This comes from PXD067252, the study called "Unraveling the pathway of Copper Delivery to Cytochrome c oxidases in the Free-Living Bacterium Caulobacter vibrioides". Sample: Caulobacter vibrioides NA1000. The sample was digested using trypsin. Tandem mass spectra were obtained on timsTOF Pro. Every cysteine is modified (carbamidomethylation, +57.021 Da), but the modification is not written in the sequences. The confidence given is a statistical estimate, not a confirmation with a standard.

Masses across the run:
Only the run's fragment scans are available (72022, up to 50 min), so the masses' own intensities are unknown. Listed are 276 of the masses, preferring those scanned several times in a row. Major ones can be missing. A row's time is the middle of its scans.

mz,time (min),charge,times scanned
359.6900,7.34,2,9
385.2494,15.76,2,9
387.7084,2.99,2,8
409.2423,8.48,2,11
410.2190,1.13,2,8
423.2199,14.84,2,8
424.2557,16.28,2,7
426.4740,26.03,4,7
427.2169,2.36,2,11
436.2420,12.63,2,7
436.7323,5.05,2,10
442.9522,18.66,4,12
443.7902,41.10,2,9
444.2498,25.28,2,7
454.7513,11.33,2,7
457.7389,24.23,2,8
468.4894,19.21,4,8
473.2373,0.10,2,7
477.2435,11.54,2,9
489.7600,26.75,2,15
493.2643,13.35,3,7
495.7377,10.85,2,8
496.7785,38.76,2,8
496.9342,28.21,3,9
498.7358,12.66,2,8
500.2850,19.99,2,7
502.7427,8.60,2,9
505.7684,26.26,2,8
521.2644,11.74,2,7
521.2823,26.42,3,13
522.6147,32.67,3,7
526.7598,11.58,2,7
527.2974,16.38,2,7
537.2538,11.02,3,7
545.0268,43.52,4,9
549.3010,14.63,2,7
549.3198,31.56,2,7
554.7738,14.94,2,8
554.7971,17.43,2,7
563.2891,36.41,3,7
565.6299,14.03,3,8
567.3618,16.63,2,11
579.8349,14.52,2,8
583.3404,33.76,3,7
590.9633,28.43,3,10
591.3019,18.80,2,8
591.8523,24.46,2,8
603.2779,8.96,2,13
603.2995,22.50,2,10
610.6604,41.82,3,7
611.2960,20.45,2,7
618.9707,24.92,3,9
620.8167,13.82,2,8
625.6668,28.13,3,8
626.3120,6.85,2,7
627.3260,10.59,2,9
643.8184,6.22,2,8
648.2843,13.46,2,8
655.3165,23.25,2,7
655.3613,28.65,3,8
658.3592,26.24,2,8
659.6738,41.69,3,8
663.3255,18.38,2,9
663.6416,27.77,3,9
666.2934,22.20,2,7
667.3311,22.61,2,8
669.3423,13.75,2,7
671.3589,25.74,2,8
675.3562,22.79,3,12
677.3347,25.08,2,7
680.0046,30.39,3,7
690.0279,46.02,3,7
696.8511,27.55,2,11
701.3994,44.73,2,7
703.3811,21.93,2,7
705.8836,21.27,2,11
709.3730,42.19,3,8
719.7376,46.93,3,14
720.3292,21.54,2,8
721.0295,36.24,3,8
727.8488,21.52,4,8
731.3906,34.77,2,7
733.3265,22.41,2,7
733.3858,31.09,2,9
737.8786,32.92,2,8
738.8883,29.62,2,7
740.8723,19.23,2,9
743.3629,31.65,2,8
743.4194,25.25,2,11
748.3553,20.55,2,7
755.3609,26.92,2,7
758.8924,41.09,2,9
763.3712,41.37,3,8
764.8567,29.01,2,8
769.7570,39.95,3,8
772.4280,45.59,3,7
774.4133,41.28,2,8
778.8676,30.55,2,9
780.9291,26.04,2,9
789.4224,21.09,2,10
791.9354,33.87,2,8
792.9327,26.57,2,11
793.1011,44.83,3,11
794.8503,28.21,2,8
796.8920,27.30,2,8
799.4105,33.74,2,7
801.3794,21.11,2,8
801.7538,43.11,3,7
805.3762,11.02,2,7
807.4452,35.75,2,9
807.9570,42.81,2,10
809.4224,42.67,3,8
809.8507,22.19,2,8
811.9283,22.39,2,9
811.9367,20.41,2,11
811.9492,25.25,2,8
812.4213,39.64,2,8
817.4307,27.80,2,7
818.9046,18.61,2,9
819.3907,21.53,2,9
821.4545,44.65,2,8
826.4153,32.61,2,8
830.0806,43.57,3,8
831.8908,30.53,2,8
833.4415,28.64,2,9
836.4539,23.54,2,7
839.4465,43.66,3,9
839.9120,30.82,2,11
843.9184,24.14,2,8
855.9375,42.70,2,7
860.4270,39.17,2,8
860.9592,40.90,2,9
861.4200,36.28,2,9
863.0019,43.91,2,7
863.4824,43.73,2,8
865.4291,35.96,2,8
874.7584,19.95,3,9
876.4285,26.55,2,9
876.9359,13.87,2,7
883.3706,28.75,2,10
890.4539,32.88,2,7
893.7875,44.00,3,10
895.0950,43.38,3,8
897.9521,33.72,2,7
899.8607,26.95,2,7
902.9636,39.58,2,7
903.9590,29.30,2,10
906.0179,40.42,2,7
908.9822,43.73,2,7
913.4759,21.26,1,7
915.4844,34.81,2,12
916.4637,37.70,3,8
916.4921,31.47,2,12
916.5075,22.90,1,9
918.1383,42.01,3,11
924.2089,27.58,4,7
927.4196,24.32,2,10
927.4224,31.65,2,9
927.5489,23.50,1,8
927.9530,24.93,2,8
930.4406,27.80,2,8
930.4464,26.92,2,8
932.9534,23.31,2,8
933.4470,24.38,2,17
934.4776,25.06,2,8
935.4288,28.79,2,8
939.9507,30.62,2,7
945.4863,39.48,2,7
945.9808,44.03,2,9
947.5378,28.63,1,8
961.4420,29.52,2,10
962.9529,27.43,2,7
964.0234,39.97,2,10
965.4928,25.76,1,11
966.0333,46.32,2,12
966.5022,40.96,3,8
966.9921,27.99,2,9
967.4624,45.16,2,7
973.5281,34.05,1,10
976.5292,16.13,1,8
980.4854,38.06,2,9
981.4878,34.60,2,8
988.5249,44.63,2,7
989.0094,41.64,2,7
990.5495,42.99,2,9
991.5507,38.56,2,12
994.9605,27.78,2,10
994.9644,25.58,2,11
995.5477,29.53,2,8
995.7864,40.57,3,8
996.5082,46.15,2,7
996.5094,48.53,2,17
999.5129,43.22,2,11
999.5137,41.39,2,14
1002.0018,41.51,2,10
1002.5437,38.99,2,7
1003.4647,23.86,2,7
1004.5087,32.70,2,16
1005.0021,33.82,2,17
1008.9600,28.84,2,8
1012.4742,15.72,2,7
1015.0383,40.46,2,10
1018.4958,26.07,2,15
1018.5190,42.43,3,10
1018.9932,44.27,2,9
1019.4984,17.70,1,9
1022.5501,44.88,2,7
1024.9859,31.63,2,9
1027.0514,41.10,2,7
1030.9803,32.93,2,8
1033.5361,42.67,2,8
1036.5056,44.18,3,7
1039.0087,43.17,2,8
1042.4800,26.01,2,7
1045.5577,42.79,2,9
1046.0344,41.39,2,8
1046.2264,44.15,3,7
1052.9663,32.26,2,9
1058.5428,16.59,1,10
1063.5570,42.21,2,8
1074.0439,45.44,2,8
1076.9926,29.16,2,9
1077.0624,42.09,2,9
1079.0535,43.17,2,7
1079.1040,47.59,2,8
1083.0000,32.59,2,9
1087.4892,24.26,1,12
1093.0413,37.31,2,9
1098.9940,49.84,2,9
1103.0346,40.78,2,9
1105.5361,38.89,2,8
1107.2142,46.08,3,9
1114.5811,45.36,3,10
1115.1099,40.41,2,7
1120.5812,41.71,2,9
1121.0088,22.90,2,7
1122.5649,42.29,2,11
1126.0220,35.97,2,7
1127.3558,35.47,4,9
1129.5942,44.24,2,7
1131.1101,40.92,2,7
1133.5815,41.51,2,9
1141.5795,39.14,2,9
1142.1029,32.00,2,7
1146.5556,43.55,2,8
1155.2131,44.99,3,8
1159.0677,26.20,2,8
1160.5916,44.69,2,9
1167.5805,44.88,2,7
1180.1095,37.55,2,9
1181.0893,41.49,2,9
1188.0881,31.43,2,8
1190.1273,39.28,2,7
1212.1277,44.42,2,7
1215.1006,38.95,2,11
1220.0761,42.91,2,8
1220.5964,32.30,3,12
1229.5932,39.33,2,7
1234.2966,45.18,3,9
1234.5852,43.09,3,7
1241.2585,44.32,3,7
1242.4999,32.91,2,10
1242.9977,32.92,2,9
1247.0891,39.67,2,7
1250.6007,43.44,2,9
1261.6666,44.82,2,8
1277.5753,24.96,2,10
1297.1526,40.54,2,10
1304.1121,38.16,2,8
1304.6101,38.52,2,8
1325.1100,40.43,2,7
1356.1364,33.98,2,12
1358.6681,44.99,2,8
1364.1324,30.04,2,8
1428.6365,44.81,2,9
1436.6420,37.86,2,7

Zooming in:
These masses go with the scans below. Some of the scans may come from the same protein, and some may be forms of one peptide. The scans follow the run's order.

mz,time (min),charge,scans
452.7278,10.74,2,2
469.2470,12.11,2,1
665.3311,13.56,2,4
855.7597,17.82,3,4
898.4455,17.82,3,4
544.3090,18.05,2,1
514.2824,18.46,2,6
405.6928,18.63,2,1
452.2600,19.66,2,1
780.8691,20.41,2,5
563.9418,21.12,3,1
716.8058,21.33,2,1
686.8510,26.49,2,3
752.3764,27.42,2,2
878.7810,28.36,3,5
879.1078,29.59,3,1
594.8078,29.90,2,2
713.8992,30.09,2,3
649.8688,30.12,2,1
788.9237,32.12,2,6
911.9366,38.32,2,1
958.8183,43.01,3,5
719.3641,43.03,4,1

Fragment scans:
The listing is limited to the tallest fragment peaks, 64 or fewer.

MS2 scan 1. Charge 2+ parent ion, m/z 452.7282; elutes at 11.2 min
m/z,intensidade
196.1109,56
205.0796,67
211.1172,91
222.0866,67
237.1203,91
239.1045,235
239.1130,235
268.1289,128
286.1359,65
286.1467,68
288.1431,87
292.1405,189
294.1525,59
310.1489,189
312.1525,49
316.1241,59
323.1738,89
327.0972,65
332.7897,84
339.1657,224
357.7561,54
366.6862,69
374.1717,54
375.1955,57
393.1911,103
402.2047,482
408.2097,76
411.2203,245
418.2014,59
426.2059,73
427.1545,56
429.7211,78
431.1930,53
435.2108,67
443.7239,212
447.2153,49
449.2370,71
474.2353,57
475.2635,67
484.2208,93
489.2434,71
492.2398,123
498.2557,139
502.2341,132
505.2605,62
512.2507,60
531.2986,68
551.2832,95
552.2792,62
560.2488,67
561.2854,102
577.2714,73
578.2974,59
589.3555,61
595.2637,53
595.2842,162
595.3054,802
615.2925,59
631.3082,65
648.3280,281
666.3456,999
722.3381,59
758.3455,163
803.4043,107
Ion assignments: 211.1172 (a2+); 239.1130 (b2+); 292.1405 (b3-H2O+); 310.1489 (b3+); 402.2047 (y7++); 411.2203 (y3+); 443.7239 (precursor-H2O++); 498.2557 (y4+); 577.2714 (b6-H2O+); 595.2842 (b6+); 595.3054 (y5+); 648.3280 (y6-H2O+); 666.3456 (y6+); 758.3455 (b7+); 803.4043 (y7+)
ID: THAPSTYK [0.99]
Source protein: Xanthine dehydrogenase large subunit (CCNA_02701, A0A0H3CAI4)

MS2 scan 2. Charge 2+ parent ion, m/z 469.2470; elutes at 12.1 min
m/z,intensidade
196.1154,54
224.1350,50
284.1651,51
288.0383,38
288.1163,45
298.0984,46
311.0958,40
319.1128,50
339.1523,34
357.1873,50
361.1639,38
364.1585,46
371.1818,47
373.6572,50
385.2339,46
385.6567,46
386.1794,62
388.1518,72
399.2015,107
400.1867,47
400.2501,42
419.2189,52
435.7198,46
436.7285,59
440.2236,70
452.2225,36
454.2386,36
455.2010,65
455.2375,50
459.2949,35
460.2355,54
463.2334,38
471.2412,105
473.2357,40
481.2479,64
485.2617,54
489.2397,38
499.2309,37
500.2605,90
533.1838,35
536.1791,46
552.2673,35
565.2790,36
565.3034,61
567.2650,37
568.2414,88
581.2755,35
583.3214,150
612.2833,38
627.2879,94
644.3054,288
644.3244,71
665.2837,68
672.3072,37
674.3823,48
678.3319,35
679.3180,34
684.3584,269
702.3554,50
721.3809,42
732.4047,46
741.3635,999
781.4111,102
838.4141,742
Ion assignments: 371.1818 (y7++); 386.1794 (y3-NH3+); 460.2355 (precursor-H2O++); 500.2605 (y4+); 627.2879 (y6-NH3+); 644.3054 (y6+); 741.3635 (y7+); 838.4141 (y8+)
ID: VPPSGPNNR [0.65]
Source protein: Glutamine synthetase (glnA2, A0A0H3CCS6), if the peptide is right

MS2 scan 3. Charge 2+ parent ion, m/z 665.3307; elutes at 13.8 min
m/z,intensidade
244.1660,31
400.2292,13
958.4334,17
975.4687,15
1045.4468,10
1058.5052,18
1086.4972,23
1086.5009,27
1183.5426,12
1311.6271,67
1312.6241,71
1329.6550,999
Ion assignments: 244.1660 (y2+); 400.2292 (b3+); 958.4334 (b7+); 1045.4468 (y8+); 1086.4972 (b8+); 1183.5426 (b9+); 1329.6550 (precursor+)
ID: KRDEEWNQPK [0.90]
Source protein: Tat pathway signal sequence domain protein (CCNA_03909, A0A0H3ID02)

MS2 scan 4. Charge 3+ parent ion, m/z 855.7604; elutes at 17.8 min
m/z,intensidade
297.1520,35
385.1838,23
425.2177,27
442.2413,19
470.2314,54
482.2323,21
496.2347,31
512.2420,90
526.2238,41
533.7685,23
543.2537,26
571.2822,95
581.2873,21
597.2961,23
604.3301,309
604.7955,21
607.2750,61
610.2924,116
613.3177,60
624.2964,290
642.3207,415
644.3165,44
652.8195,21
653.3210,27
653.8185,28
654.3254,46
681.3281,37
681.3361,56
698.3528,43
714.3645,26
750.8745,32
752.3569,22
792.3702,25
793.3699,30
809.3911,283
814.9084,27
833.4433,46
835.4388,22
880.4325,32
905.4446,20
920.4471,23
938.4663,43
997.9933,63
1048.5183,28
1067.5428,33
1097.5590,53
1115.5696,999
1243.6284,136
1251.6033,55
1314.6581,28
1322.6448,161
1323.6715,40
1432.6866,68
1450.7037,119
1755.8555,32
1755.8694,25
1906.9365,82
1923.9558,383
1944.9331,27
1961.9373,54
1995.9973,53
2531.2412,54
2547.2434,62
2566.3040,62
Ion assignments: 385.1838 (internal-AQQG); 442.2413 (a5+); 470.2314 (b5+); 482.2323 (internal-PAQQG); 512.2420 (internal-PGQTQ); 571.2822 (b6+); 604.3301 (y6+); 610.2924 (internal-PAQQGQ); 613.3177 (y12-H2O++); 642.3207 (b7+); 793.3699 (b9-NH3+); 833.4433 (y8+); 905.4446 (y18-NH3++); 920.4471 (b10-H2O+); 938.4663 (b10+); 997.9933 (y20++); 1048.5183 (y21++); 1097.5590 (y11-H2O+); 1115.5696 (y11+); 1243.6284 (y12+); 1251.6033 (b13+); 1314.6581 (y13+); 1322.6448 (b14+); 1432.6866 (b15-H2O+); 1450.7037 (b15+); 1755.8555 (y17+); 1906.9365 (y19-NH3+); 1923.9558 (y19+); 1944.9331 (b20-NH3+); 1961.9373 (b20+)
ID: VNAGQTAPAQQGQAQPGQTQPGTTTK [0.90]
Source protein: Tat pathway signal sequence domain protein (CCNA_03909, A0A0H3ID02)

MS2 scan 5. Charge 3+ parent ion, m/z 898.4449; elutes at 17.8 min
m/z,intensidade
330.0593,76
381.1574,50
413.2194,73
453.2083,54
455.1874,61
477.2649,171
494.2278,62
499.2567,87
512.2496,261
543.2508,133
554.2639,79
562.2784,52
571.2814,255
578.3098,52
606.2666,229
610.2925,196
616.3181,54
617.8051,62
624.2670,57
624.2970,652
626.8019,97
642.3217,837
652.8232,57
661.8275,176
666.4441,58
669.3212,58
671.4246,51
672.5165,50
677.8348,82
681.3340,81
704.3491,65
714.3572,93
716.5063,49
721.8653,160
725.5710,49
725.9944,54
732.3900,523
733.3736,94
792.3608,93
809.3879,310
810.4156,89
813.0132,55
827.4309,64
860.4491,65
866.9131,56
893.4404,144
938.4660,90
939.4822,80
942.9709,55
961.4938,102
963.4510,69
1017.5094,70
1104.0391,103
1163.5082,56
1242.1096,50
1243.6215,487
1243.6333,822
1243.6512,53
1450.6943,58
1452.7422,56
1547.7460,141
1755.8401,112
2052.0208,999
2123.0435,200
Against scan 4, this peptide measures about 128.05 Da heavier. Shared peaks include scan 4's b6+, b7+, b10+ and b15+. Moved by the same mass: that scan's y6+ to 732.3900 (y7+ here), y8+ to 961.4938 (y9+ here), y11+ to 1243.6333 (y12+ here), y19+ to 2052.0208 (y20+ here).
Ion assignments: 453.2083 (b5-NH3+); 477.2649 (y4+); 512.2496 (internal-PGQTQ); 554.2639 (b6-NH3+); 571.2814 (b6+); 578.3098 (y5+); 610.2925 (internal-PAQQGQ); 642.3217 (b7+); 677.8348 (y13-NH3++); 721.8653 (y14++); 732.3900 (y7+); 810.4156 (b9+); 860.4491 (y8+); 938.4660 (b10+); 961.4938 (y9+); 1017.5094 (y20-H2O++); 1104.0391 (y22-NH3++); 1243.6333 (y12+); 1450.6943 (b15+); 1547.7460 (b16+); 1755.8401 (y17+); 2052.0208 (y20+); 2123.0435 (y21+)
ID: VNAGQTAPAQQGQAQPGQTQPGTTTKQ [0.90]
Source protein: Tat pathway signal sequence domain protein (CCNA_03909, A0A0H3ID02)

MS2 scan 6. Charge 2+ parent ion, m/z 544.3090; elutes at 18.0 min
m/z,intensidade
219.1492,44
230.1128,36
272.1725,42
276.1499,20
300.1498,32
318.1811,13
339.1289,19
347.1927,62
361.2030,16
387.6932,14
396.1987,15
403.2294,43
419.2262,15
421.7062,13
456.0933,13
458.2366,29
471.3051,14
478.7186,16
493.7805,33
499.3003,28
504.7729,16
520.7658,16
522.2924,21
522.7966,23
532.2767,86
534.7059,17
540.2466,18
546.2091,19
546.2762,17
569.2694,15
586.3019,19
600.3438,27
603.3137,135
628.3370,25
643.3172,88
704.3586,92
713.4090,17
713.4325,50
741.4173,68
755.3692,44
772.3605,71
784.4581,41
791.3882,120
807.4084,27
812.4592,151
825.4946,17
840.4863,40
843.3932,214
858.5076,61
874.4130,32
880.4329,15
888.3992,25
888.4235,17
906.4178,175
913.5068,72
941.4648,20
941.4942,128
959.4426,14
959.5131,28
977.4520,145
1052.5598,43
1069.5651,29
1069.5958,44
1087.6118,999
Ion assignments: 230.1128 (b2+); 347.1927 (y3+); 471.3051 (a4+); 493.7805 (y8++); 499.3003 (b4+); 600.3438 (a5+); 628.3370 (b5+); 713.4325 (a6+); 741.4173 (b6+); 812.4592 (b7+); 840.4863 (y7-H2O+); 858.5076 (y7+); 913.5068 (a8+); 941.4942 (b8+); 1087.6118 (precursor+)
ID: TQLREIAEK [0.99]
Source protein: Large ribosomal subunit protein uL11 (rplK, B8H0P4)
Probably mixed in: FVAEGQGEPR (2+, m/z 545.27): 272.1725 (y2+); 318.1811 (b3+); 458.2366 (y4+); 643.3172 (y6+); 772.3605 (y7+); 843.3932 (y8+)

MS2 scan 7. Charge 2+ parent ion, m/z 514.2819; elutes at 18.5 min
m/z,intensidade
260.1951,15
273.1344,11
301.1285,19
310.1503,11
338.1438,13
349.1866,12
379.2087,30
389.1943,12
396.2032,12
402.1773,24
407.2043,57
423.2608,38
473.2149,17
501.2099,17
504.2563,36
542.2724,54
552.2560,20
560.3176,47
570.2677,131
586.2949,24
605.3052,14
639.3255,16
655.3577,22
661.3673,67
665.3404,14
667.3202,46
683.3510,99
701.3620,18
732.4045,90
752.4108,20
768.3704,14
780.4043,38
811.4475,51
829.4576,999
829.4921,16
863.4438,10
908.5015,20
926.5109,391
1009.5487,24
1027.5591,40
Ion assignments: 260.1951 (y2+); 273.1344 (internal-HY-CO); 301.1285 (internal-HY); 310.1503 (internal-ATH); 349.1866 (b4-H2O+); 402.1773 (internal-THY); 407.2043 (internal-PATH); 423.2608 (y3+); 473.2149 (internal-ATHY); 504.2563 (internal-PPATH); 560.3176 (y4+); 570.2677 (internal-PATHY); 605.3052 (b6+); 661.3673 (y5+); 667.3202 (internal-PPATHY); 683.3510 (internal-PATHYL); 732.4045 (y6+); 768.3704 (b7+); 811.4475 (y7-H2O+); 829.4576 (y7+); 863.4438 (b8-H2O+); 908.5015 (y8-H2O+); 926.5109 (y8+); 1027.5591 (precursor+)
ID: TPPATHYLK [0.99]
Source protein: Large ribosomal subunit protein uL11 (rplK, B8H0P4)

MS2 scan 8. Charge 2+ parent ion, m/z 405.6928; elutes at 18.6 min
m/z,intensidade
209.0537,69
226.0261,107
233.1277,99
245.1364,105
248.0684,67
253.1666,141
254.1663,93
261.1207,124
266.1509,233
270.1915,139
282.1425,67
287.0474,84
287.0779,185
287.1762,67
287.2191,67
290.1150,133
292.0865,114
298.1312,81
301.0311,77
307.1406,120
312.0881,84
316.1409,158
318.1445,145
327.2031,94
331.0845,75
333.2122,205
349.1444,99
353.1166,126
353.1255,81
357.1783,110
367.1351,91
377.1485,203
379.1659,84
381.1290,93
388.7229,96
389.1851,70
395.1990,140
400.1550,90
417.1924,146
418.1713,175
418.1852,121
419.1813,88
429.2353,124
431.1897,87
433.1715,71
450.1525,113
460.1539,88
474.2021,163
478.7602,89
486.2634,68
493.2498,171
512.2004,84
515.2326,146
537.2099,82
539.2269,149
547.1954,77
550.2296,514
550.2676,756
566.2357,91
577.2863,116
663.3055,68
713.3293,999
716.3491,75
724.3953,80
Ion assignments: 233.1277 (a2+); 261.1207 (b2+); 318.1445 (b3+); 333.2122 (y3+); 493.2498 (y4+); 547.1954 (b5-H2O+); 550.2676 (y5+); 713.3293 (y6+)
ID: PYGCSVK [0.90]
Source protein: Thiol-disulfide isomerase and thioredoxin (CCNA_00220, A0A0H3C425)

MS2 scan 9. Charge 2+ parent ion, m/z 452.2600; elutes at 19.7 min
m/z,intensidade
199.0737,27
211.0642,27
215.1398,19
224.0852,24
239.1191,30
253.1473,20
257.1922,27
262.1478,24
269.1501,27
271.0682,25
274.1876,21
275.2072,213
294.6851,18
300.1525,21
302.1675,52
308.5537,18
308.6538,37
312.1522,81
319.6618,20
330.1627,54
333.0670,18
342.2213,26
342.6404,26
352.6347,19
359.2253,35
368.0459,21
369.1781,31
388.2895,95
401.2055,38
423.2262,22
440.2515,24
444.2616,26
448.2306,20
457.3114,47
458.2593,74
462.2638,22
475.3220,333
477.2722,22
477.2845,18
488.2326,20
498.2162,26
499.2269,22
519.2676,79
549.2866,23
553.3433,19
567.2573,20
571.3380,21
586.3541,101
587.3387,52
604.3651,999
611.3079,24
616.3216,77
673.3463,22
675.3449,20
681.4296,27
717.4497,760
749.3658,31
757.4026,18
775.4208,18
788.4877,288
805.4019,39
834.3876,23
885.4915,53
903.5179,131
Ion assignments: 275.2072 (y2+); 300.1525 (b3+); 312.1522 (internal-IES-H2O); 330.1627 (internal-IES); 359.2253 (y6++); 388.2895 (y3+); 457.3114 (y4-H2O+); 458.2593 (internal-ESIK); 475.3220 (y4+); 498.2162 (b5-H2O+); 586.3541 (y5-H2O+); 587.3387 (y5-NH3+); 604.3651 (y5+); 611.3079 (b6-H2O+); 717.4497 (y6+); 757.4026 (b7+); 788.4877 (y7+)
ID: N[Deamidated]AIESIKK [0.99]
Source protein: UPF0339 protein CC_2965 (CC_2965, Q9A478)

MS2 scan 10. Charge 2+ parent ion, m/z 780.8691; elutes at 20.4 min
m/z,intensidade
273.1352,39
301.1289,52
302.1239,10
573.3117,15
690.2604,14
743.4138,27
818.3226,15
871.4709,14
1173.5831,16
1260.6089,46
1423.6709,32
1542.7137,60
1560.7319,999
Ion assignments: 273.1352 (a2+); 301.1289 (b2+); 573.3117 (y5+); 690.2604 (b6+); 743.4138 (y7+); 818.3226 (b7+); 871.4709 (y8+); 1173.5831 (y11+); 1260.6089 (y12+); 1423.6709 (y13+); 1560.7319 (precursor+)
ID: HYSGNMQGLQQAAR [0.90]
Source protein: Thiol-disulfide isomerase and thioredoxin (CCNA_00220, A0A0H3C425)

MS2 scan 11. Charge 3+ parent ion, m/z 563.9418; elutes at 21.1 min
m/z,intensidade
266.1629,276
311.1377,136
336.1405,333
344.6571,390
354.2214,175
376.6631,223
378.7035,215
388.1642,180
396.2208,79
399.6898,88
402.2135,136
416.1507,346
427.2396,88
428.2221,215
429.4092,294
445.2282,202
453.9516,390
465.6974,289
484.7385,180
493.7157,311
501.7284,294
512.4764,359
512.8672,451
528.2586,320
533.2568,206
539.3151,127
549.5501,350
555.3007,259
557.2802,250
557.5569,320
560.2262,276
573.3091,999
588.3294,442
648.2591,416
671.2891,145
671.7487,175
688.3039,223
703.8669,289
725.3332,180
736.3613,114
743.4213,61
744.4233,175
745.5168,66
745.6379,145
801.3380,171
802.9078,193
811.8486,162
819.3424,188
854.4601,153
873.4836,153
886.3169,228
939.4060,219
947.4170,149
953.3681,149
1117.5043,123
Against scan 10, the neutral mass is about 129.08 Da heavier. Shared peaks include that scan's y5+ and y7+. Moved by the same mass: scan 10's b6+ to 819.3424 (b7+ here), b7+ to 947.4170 (b8+ here).
Ion assignments: 266.1629 (b2+); 336.1405 (b6-NH3++); 344.6571 (b6++); 388.1642 (internal-HYS); 427.2396 (y4-H2O+); 428.2221 (y4-NH3+); 465.6974 (b8-NH3++); 493.7157 (b9-H2O++); 573.3091 (y5+); 671.2891 (b6-NH3+); 688.3039 (b6+); 743.4213 (y7+); 801.3380 (b7-H2O+); 819.3424 (b7+); 854.4601 (y8-NH3+); 947.4170 (b8+); 1117.5043 (b10+)
ID: KHYSGN[Deamidated]MQGLQQAAR [0.65]
Source protein: Thiol-disulfide isomerase and thioredoxin (CCNA_00220, A0A0H3C425), if the peptide is right

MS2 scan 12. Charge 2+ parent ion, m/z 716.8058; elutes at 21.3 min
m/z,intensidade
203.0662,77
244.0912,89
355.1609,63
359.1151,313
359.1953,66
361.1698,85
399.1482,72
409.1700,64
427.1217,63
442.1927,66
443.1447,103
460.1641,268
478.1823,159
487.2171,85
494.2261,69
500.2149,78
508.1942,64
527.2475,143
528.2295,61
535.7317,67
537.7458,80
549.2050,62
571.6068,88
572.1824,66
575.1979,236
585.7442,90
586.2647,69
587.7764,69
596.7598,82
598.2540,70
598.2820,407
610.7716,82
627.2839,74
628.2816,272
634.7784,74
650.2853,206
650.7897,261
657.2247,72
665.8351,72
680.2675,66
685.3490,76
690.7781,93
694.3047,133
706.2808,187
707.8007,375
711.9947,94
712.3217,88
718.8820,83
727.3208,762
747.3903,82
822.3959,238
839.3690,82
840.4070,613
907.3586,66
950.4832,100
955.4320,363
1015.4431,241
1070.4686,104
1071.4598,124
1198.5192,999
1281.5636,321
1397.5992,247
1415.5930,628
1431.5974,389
Ion assignments: 244.0912 (internal-DQ); 355.1609 (b7-H2O++); 399.1482 (internal-N[Deamidated]GPE); 460.1641 (y4-H2O+); 478.1823 (y4+); 527.2475 (b5+); 535.7317 (b10++); 575.1979 (y5-H2O+); 598.2820 (b6+); 650.2853 (b12++); 650.7897 (b12++ isotope); 706.2808 (y6+); 707.8007 (precursor-H2O++); 727.3208 (b7+); 822.3959 (b8-H2O+); 840.4070 (b8+); 955.4320 (b9+); 1070.4686 (b10+); 1198.5192 (b11+); 1281.5636 (b12-H2O+)
ID: KN[Deamidated]GPEAEIDDQTD [0.95]
Source protein: UPF0339 protein CC_2965 (CC_2965, Q9A478)

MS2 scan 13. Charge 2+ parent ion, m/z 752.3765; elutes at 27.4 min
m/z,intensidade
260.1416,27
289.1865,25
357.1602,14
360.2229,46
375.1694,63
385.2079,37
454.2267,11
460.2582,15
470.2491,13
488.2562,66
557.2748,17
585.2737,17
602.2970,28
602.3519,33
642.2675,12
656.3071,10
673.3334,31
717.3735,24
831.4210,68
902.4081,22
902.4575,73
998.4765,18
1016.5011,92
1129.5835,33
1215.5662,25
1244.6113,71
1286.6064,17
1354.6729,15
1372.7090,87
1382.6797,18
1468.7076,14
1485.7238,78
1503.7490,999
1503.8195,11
Ion assignments: 260.1416 (b2+); 289.1865 (y3+); 357.1602 (b3-H2O+); 360.2229 (y4+); 375.1694 (b3+); 385.2079 (internal-LEAA); 460.2582 (a4+); 488.2562 (b4+); 585.2737 (b5-NH3+); 602.2970 (b5+); 602.3519 (y6+); 656.3071 (b6-NH3+); 673.3334 (b6+); 717.3735 (y7+); 831.4210 (y8+); 902.4081 (b8+); 902.4575 (y9+); 1016.5011 (y10+); 1129.5835 (y11+); 1215.5662 (b11+); 1244.6113 (y12+); 1286.6064 (b12+); 1372.7090 (y13+); 1503.7490 (precursor+)
ID: MKDLNANDLEAAAK [0.50]; alternatively MKDLNANDIEAAAK [0.50]
Source protein: Large ribosomal subunit protein uL11 (rplK, B8H0P4)

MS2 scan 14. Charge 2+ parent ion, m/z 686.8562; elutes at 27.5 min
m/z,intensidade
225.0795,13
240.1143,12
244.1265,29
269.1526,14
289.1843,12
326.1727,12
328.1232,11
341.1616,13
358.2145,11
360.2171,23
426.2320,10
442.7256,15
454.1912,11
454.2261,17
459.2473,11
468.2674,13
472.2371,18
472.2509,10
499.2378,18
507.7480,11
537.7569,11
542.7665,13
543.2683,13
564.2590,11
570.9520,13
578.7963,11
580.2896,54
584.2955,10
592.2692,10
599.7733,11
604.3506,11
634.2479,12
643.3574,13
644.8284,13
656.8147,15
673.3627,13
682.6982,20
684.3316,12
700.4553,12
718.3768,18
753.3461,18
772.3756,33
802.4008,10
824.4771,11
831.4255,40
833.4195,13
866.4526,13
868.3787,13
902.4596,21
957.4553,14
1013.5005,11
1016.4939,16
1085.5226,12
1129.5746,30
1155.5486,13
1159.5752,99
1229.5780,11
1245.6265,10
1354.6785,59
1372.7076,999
Ion assignments: 244.1265 (b2+); 289.1843 (y3+); 360.2171 (y4+); 442.7256 (b8++); 454.2261 (b4-NH3+); 472.2371 (y5-NH3+); 542.7665 (b10++); 543.2683 (b10++ isotope); 753.3461 (b7-H2O+); 831.4255 (y8+); 866.4526 (b8-H2O+); 902.4596 (y9+); 1013.5005 (b9+); 1016.4939 (y10+); 1129.5746 (y11+); 1155.5486 (b11+)
ID: KDLNANDLEAAAK [0.45]; alternatively KDLNANDIEAAAK [0.45]
Source protein: Large ribosomal subunit protein uL11 (rplK, B8H0P4)

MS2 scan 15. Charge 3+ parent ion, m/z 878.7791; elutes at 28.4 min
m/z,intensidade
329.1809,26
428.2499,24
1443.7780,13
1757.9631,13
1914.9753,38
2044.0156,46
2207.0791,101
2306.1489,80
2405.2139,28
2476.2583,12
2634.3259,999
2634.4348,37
Ion assignments: 329.1809 (b4+); 428.2499 (b5+); 1443.7780 (y13+); 1914.9753 (y18+); 2044.0156 (y19+); 2207.0791 (y20+); 2306.1489 (y21+); 2405.2139 (y22+); 2476.2583 (y23+); 2634.3259 (precursor+)
ID: TGAVVYEGAIDDKPTNKVEDIQGSK [0.90]
Source protein: Thiol-disulfide isomerase and thioredoxin (CCNA_00220, A0A0H3C425)

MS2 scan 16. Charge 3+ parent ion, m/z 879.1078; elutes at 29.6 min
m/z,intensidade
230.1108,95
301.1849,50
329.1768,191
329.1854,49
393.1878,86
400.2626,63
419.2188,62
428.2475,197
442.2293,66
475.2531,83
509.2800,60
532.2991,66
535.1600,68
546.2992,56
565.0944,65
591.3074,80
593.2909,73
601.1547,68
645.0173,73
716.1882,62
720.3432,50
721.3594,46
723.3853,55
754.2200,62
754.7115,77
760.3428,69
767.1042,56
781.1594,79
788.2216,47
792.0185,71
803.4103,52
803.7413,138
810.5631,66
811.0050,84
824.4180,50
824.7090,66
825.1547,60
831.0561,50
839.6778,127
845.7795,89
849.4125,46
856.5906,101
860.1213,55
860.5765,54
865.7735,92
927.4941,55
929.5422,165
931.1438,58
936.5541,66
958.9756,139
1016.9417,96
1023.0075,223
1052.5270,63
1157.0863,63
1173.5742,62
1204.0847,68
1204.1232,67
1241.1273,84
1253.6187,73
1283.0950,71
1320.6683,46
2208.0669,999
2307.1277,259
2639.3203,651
Relative to scan 15, the neutral mass is about 0.99 Da heavier. Shared peaks include scan 15's b4+ and b5+. Shifted by that mass: that scan's y20+ to 2208.0669, y21+ to 2307.1277.
Ion assignments: 230.1108 (b3+); 301.1849 (a4+); 329.1854 (b4+); 419.2188 (y4+); 428.2475 (b5+); 442.2293 (internal-DKPT); 532.2991 (y5+); 591.3074 (b6+); 720.3432 (b7+); 1023.0075 (y19++); 1052.5270 (b20++); 2208.0669 (y20+); 2307.1277 (y21+)
ID: TGAVVYEGAIDDKPTN[Deamidated]KVEDIQGSK [0.65]
Source protein: Thiol-disulfide isomerase and thioredoxin (CCNA_00220, A0A0H3C425), if the peptide is right

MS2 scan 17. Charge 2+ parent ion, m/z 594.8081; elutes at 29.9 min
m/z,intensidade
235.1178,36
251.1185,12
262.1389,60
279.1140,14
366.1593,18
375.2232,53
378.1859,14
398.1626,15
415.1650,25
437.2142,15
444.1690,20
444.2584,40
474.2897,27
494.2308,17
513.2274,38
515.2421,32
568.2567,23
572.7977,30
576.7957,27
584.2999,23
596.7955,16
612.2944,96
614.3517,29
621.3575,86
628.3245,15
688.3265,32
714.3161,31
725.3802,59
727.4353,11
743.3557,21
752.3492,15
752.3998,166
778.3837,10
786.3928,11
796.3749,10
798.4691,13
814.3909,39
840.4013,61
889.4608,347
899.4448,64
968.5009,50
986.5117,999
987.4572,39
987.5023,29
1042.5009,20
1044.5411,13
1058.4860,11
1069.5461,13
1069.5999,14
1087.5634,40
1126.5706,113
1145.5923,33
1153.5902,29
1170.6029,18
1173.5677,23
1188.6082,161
Ion assignments: 235.1178 (internal-PH); 251.1185 (internal-MF-CO); 262.1389 (y2+); 279.1140 (internal-MF); 366.1593 (internal-PHM); 375.2232 (y3+); 378.1859 (internal-MFV); 437.2142 (b4+); 474.2897 (y4+); 513.2274 (internal-PHMF); 515.2421 (internal-HMFV); 568.2567 (b5+); 612.2944 (internal-PHMFV); 621.3575 (y5+); 725.3802 (internal-PHMFVI); 752.3998 (y6+); 786.3928 (a7+); 796.3749 (b7-H2O+); 814.3909 (b7+); 889.4608 (y7+); 968.5009 (y8-H2O+); 986.5117 (y8+); 1042.5009 (b9+); 1069.5461 (y9-H2O+); 1087.5634 (y9+); 1188.6082 (precursor+)
ID: TTPHMFVIDK [0.99]
Source protein: Thiol-disulfide isomerase and thioredoxin (CCNA_00220, A0A0H3C425)

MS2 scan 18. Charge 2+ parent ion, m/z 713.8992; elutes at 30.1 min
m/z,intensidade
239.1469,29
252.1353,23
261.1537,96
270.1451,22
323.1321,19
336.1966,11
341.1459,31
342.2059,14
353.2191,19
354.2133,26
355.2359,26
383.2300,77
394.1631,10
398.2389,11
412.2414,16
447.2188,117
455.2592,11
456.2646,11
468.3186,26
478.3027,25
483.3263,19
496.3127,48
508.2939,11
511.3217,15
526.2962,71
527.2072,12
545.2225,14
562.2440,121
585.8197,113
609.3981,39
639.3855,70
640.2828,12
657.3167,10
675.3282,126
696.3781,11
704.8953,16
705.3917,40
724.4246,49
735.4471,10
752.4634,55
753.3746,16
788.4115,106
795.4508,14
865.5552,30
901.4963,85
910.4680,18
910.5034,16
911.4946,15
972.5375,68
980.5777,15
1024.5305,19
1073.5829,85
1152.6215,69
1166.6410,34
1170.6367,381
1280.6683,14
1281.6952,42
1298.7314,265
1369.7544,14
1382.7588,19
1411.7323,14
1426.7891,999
Ion assignments: 239.1469 (b3-H2O+); 252.1353 (internal-PTA-H2O); 261.1537 (y2+); 270.1451 (internal-PTA); 336.1966 (b4-H2O+); 354.2133 (b4+); 383.2300 (internal-PTAL); 398.2389 (internal-AKPT); 447.2188 (y4+); 455.2592 (b5+); 496.3127 (internal-PTALL); 508.2939 (b6-H2O+); 526.2962 (b6+); 545.2225 (y5-NH3+); 562.2440 (y5+); 585.8197 (y11++); 609.3981 (internal-PTALLL); 639.3855 (b7+); 657.3167 (y6-H2O+); 675.3282 (y6+); 704.8953 (precursor-H2O++); 705.3917 (precursor-NH3++); 735.4471 (b8-NH3+); 752.4634 (b8+); 788.4115 (y7+); 865.5552 (b9+); 901.4963 (y8+); 972.5375 (y9+); 980.5777 (b10+); 1073.5829 (y10+); 1152.6215 (y11-H2O+); 1166.6410 (b12+); 1170.6367 (y11+); 1280.6683 (b13+); 1281.6952 (y12-NH3+); 1298.7314 (y12+); 1369.7544 (y13+); 1426.7891 (precursor+)
ID: GAKPTALLLDADNK [0.99]
Source protein: Thiol-disulfide isomerase and thioredoxin (CCNA_00220, A0A0H3C425)

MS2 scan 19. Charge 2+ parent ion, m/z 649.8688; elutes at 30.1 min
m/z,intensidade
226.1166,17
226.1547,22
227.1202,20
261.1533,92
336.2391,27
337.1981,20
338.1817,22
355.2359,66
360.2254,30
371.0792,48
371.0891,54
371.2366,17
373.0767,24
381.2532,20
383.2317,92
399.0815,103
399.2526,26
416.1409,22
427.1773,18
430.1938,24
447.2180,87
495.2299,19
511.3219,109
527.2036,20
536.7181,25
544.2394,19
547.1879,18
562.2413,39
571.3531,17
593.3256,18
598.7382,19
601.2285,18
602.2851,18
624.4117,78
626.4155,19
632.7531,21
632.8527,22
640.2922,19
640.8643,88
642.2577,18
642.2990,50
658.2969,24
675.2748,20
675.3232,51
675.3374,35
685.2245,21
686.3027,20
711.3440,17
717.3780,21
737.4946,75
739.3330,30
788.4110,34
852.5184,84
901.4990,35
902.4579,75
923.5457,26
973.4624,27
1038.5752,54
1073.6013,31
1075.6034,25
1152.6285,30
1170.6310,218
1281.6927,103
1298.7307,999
Relative to scan 18, this peptide measures about 128.06 Da lighter. Recurring here: that scan's y2+, y4+, y5+, y6+, y7+, y8+, y10+ and y11+. Moved by the same mass: scan 18's b4+ to 226.1547 (b2+ here), b7+ to 511.3219 (b5+ here), b8+ to 624.4117 (b6+ here), b9+ to 737.4946 (b7+ here), b10+ to 852.5184 (b8+ here).
Ion assignments: 226.1547 (b2+); 261.1533 (y2+); 416.1409 (internal-DADN); 430.1938 (y4-NH3+); 447.2180 (y4+); 511.3219 (b5+); 544.2394 (y5-H2O+); 562.2413 (y5+); 624.4117 (b6+); 640.8643 (precursor-H2O++); 658.2969 (y6-NH3+); 675.3374 (y6+); 737.4946 (b7+); 788.4110 (y7+); 852.5184 (b8+); 901.4990 (y8+); 923.5457 (b9+); 1038.5752 (b10+); 1073.6013 (y10+); 1152.6285 (b11+); 1170.6310 (y11+); 1298.7307 (precursor+)
ID: KPTALLLDADNK [0.99]
Source protein: Thiol-disulfide isomerase and thioredoxin (CCNA_00220, A0A0H3C425)

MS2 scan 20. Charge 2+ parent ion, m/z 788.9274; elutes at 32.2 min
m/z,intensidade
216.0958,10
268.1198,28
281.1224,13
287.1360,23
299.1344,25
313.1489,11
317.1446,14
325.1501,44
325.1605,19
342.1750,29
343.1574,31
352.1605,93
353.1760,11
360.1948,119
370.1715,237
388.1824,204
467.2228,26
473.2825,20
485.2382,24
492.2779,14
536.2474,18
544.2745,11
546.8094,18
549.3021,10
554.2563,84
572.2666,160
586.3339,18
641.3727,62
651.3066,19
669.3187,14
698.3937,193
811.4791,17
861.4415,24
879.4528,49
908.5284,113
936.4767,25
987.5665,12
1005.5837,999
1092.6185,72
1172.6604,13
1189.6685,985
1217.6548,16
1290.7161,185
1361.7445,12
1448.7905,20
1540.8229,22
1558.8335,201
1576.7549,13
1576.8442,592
Ion assignments: 216.0958 (b3+); 287.1360 (b4+); 317.1446 (internal-GSAT); 360.1948 (y3+); 370.1715 (b5-H2O+); 388.1824 (b5+); 467.2228 (b6-H2O+); 473.2825 (y4+); 485.2382 (b6+); 492.2779 (internal-PSPPI); 544.2745 (a7+); 546.8094 (y11++); 549.3021 (internal-PSPPIG); 554.2563 (b7-H2O+); 572.2666 (b7+); 586.3339 (y12-H2O++); 641.3727 (y6+); 651.3066 (b8-H2O+); 669.3187 (b8+); 698.3937 (y7+); 811.4791 (y8+); 861.4415 (b10-H2O+); 879.4528 (b10+); 908.5284 (y9+); 936.4767 (b11+); 1005.5837 (y10+); 1092.6185 (y11+); 1189.6685 (y12+); 1217.6548 (b14+); 1290.7161 (y13+); 1361.7445 (y14+); 1448.7905 (y15+); 1576.8442 (precursor+)
ID: AGSATPSPPIGPALGQR [0.99]
Source protein: Large ribosomal subunit protein uL11 (rplK, B8H0P4)

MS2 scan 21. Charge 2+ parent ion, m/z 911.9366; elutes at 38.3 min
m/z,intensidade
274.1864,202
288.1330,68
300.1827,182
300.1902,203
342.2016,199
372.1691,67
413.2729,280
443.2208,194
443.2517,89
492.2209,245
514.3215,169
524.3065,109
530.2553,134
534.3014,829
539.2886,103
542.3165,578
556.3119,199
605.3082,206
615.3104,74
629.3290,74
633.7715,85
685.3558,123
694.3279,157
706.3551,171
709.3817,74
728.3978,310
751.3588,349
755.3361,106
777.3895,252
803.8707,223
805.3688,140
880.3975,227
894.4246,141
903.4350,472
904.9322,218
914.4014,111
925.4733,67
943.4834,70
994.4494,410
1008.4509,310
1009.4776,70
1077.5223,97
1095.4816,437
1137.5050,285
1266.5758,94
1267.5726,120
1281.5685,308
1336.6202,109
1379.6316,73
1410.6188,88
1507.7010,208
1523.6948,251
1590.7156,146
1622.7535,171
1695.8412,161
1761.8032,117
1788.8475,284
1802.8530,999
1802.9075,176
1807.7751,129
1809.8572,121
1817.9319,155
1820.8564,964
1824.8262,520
Ion assignments: 274.1864 (y2+); 300.1902 (b3+); 342.2016 (internal-VLE); 413.2729 (b4+); 514.3215 (a5+); 524.3065 (b5-H2O+); 530.2553 (internal-LEWT); 534.3014 (y4+); 542.3165 (b5+); 694.3279 (y5+); 728.3978 (b6+); 751.3588 (y6+); 880.3975 (y7+); 903.4350 (precursor-NH3++); 925.4733 (b8-H2O+); 943.4834 (b8+); 994.4494 (y8+); 1095.4816 (y9+); 1281.5685 (y10+); 1410.6188 (y11+); 1523.6948 (y12+); 1622.7535 (y13+)
ID: TVVLEWTNEGCPYVR [0.90]
Source protein: Thiol-disulfide isomerase and thioredoxin (CCNA_00220, A0A0H3C425)
Probably mixed in: NVTQLEECAATLEGMR (2+, m/z 911.43): 443.2208 (b4+); 492.2209 (y4+); 605.3082 (y5+); 706.3551 (y6+); 777.3895 (y7+); 1008.4509 (y9+); 1137.5050 (y10+); 1379.6316 (y12+)

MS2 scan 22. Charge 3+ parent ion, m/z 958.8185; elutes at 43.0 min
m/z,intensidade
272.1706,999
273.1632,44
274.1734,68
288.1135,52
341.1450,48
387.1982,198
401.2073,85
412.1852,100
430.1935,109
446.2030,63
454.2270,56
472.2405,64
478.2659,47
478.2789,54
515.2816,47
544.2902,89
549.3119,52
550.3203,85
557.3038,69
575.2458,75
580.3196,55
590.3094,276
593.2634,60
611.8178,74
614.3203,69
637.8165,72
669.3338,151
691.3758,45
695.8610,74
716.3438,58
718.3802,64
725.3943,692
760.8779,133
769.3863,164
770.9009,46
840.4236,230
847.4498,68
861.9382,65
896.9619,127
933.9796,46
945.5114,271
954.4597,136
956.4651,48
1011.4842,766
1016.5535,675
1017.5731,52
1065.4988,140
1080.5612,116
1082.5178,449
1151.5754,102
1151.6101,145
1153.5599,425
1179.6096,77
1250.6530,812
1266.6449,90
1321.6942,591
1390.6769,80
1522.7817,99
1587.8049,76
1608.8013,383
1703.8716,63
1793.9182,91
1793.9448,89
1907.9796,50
Ion assignments: 272.1706 (y2+); 341.1450 (internal-DPAG); 387.1982 (y3+); 454.2270 (internal-PAGLD); 478.2789 (b5+); 549.3119 (b6+); 557.3038 (y5+); 590.3094 (b12++); 669.3338 (y14++); 695.8610 (b15-H2O++); 725.3943 (y7+); 769.3863 (b16++); 840.4236 (y8+); 896.9619 (b19++); 945.5114 (b10+); 954.4597 (y9+); 956.4651 (y20-H2O++); 1011.4842 (y10+); 1016.5535 (b11+); 1065.4988 (y11-NH3+); 1082.5178 (y11+); 1153.5599 (y12+); 1179.6096 (b12+); 1250.6530 (b13+); 1266.6449 (y13+); 1321.6942 (b14+); 1608.8013 (b17+); 1703.8716 (b18-H2O+)
ID: AVAVHAPADLAYAASEALAAGNDPAGLDPR [0.99]
Source protein: Phosphatidylglycerophosphate synthase (CCNA_01217, A0A0H3C8X4)

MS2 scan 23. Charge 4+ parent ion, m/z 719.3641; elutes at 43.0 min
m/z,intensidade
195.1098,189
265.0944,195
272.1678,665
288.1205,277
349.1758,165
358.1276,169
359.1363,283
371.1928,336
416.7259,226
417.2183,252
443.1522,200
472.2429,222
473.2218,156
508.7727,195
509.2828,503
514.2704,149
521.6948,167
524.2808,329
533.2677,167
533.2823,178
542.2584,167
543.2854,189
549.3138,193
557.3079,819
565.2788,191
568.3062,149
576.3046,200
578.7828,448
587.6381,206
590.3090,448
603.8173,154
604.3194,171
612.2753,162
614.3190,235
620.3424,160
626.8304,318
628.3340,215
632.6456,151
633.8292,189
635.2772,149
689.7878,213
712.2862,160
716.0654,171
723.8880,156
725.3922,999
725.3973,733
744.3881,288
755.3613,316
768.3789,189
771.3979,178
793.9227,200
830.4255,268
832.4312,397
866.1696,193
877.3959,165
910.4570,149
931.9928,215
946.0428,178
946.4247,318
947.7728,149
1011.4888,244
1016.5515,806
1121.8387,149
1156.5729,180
Same neutral mass as scan 22, in a different charge state and at about the same time. The peaks in common include that scan's b6+, b11+, b12++, y2+, y5+, y7+ and y10+.
Ion assignments: 272.1678 (y2+); 288.1205 (internal-ASE); 371.1928 (internal-ADLA); 416.7259 (b9++); 508.7727 (b11++); 549.3138 (b6+); 557.3079 (y5+); 590.3090 (b12++); 628.3340 (y6+); 633.8292 (y13++); 725.3922 (y7+); 768.3789 (y16-H2O++); 832.4312 (b9+); 1011.4888 (y10+); 1016.5515 (b11+)
ID: AVAVHAPADLAYAASEALAAGNDPAGLDPR [0.90]
Source protein: Phosphatidylglycerophosphate synthase (CCNA_01217, A0A0H3C8X4)

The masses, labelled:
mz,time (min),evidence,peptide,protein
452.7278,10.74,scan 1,THAPSTYK,Xanthine dehydrogenase large subunit (A0A0H3CAI4)
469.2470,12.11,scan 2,VPPSGPNNR (uncertain),"glnA2, if the peptide is right"
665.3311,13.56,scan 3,KRDEEWNQPK,Tat pathway signal sequence domain protein (A0A0H3ID02)
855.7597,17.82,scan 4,VNAGQTAPAQQGQAQPGQTQPGTTTK,Tat pathway signal sequence domain protein (A0A0H3ID02)
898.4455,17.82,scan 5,VNAGQTAPAQQGQAQPGQTQPGTTTKQ,Tat pathway signal sequence domain protein (A0A0H3ID02)
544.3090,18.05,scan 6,TQLREIAEK,rplK
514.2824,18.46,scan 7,TPPATHYLK,rplK
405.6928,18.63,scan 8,PYGCSVK,Thiol-disulfide isomerase and thioredoxin (A0A0H3C425)
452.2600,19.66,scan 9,N[Deamidated]AIESIKK,CC_2965
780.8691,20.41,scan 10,HYSGNMQGLQQAAR,Thiol-disulfide isomerase and thioredoxin (A0A0H3C425)
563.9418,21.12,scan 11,KHYSGN[Deamidated]MQGLQQAAR (uncertain),"Thiol-disulfide isomerase and thioredoxin (A0A0H3C425), if the peptide is right"
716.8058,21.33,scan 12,KN[Deamidated]GPEAEIDDQTD,CC_2965
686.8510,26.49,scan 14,KDLNANDLEAAAK (I or L uncertain),rplK
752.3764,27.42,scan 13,MKDLNANDLEAAAK (I or L uncertain),rplK
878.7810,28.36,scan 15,TGAVVYEGAIDDKPTNKVEDIQGSK,Thiol-disulfide isomerase and thioredoxin (A0A0H3C425)
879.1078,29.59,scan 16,TGAVVYEGAIDDKPTN[Deamidated]KVEDIQGSK (uncertain),"Thiol-disulfide isomerase and thioredoxin (A0A0H3C425), if the peptide is right"
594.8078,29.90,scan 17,TTPHMFVIDK,Thiol-disulfide isomerase and thioredoxin (A0A0H3C425)
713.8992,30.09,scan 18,GAKPTALLLDADNK,Thiol-disulfide isomerase and thioredoxin (A0A0H3C425)
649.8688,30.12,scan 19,KPTALLLDADNK,Thiol-disulfide isomerase and thioredoxin (A0A0H3C425)
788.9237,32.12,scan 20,AGSATPSPPIGPALGQR,rplK
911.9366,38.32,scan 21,TVVLEWTNEGCPYVR,Thiol-disulfide isomerase and thioredoxin (A0A0H3C425)
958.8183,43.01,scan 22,AVAVHAPADLAYAASEALAAGNDPAGLDPR,Phosphatidylglycerophosphate synthase (A0A0H3C8X4)
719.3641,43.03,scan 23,AVAVHAPADLAYAASEALAAGNDPAGLDPR,Phosphatidylglycerophosphate synthase (A0A0H3C8X4)

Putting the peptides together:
- Scans 3, 4 and 5: 3 peptides of Tat pathway signal sequence domain protein (CCNA_03909, A0A0H3ID02). These scans cover residues 45-54 and 214-240 of its 240 residues.
- Scans 6, 7, 13, 14 and 20: 5 peptides of Large ribosomal subunit protein uL11 (rplK, B8H0P4). These scans cover residues 15-31, 73-81, 104-112 and 114-127 of its 143 residues.
- Scans 8, 10, 15, 17, 18, 19 and 21: 7 peptides of Thiol-disulfide isomerase and thioredoxin (CCNA_00220, A0A0H3C425). These scans cover residues 49-63, 65-78, 112-125, 134-168 and 191-197 of its 201 residues. Scans 11 and 16 may belong here too.
- Scans 9 and 12: 2 peptides of UPF0339 protein CC_2965 (CC_2965, Q9A478). These scans cover residues 40-59 of its 59 residues.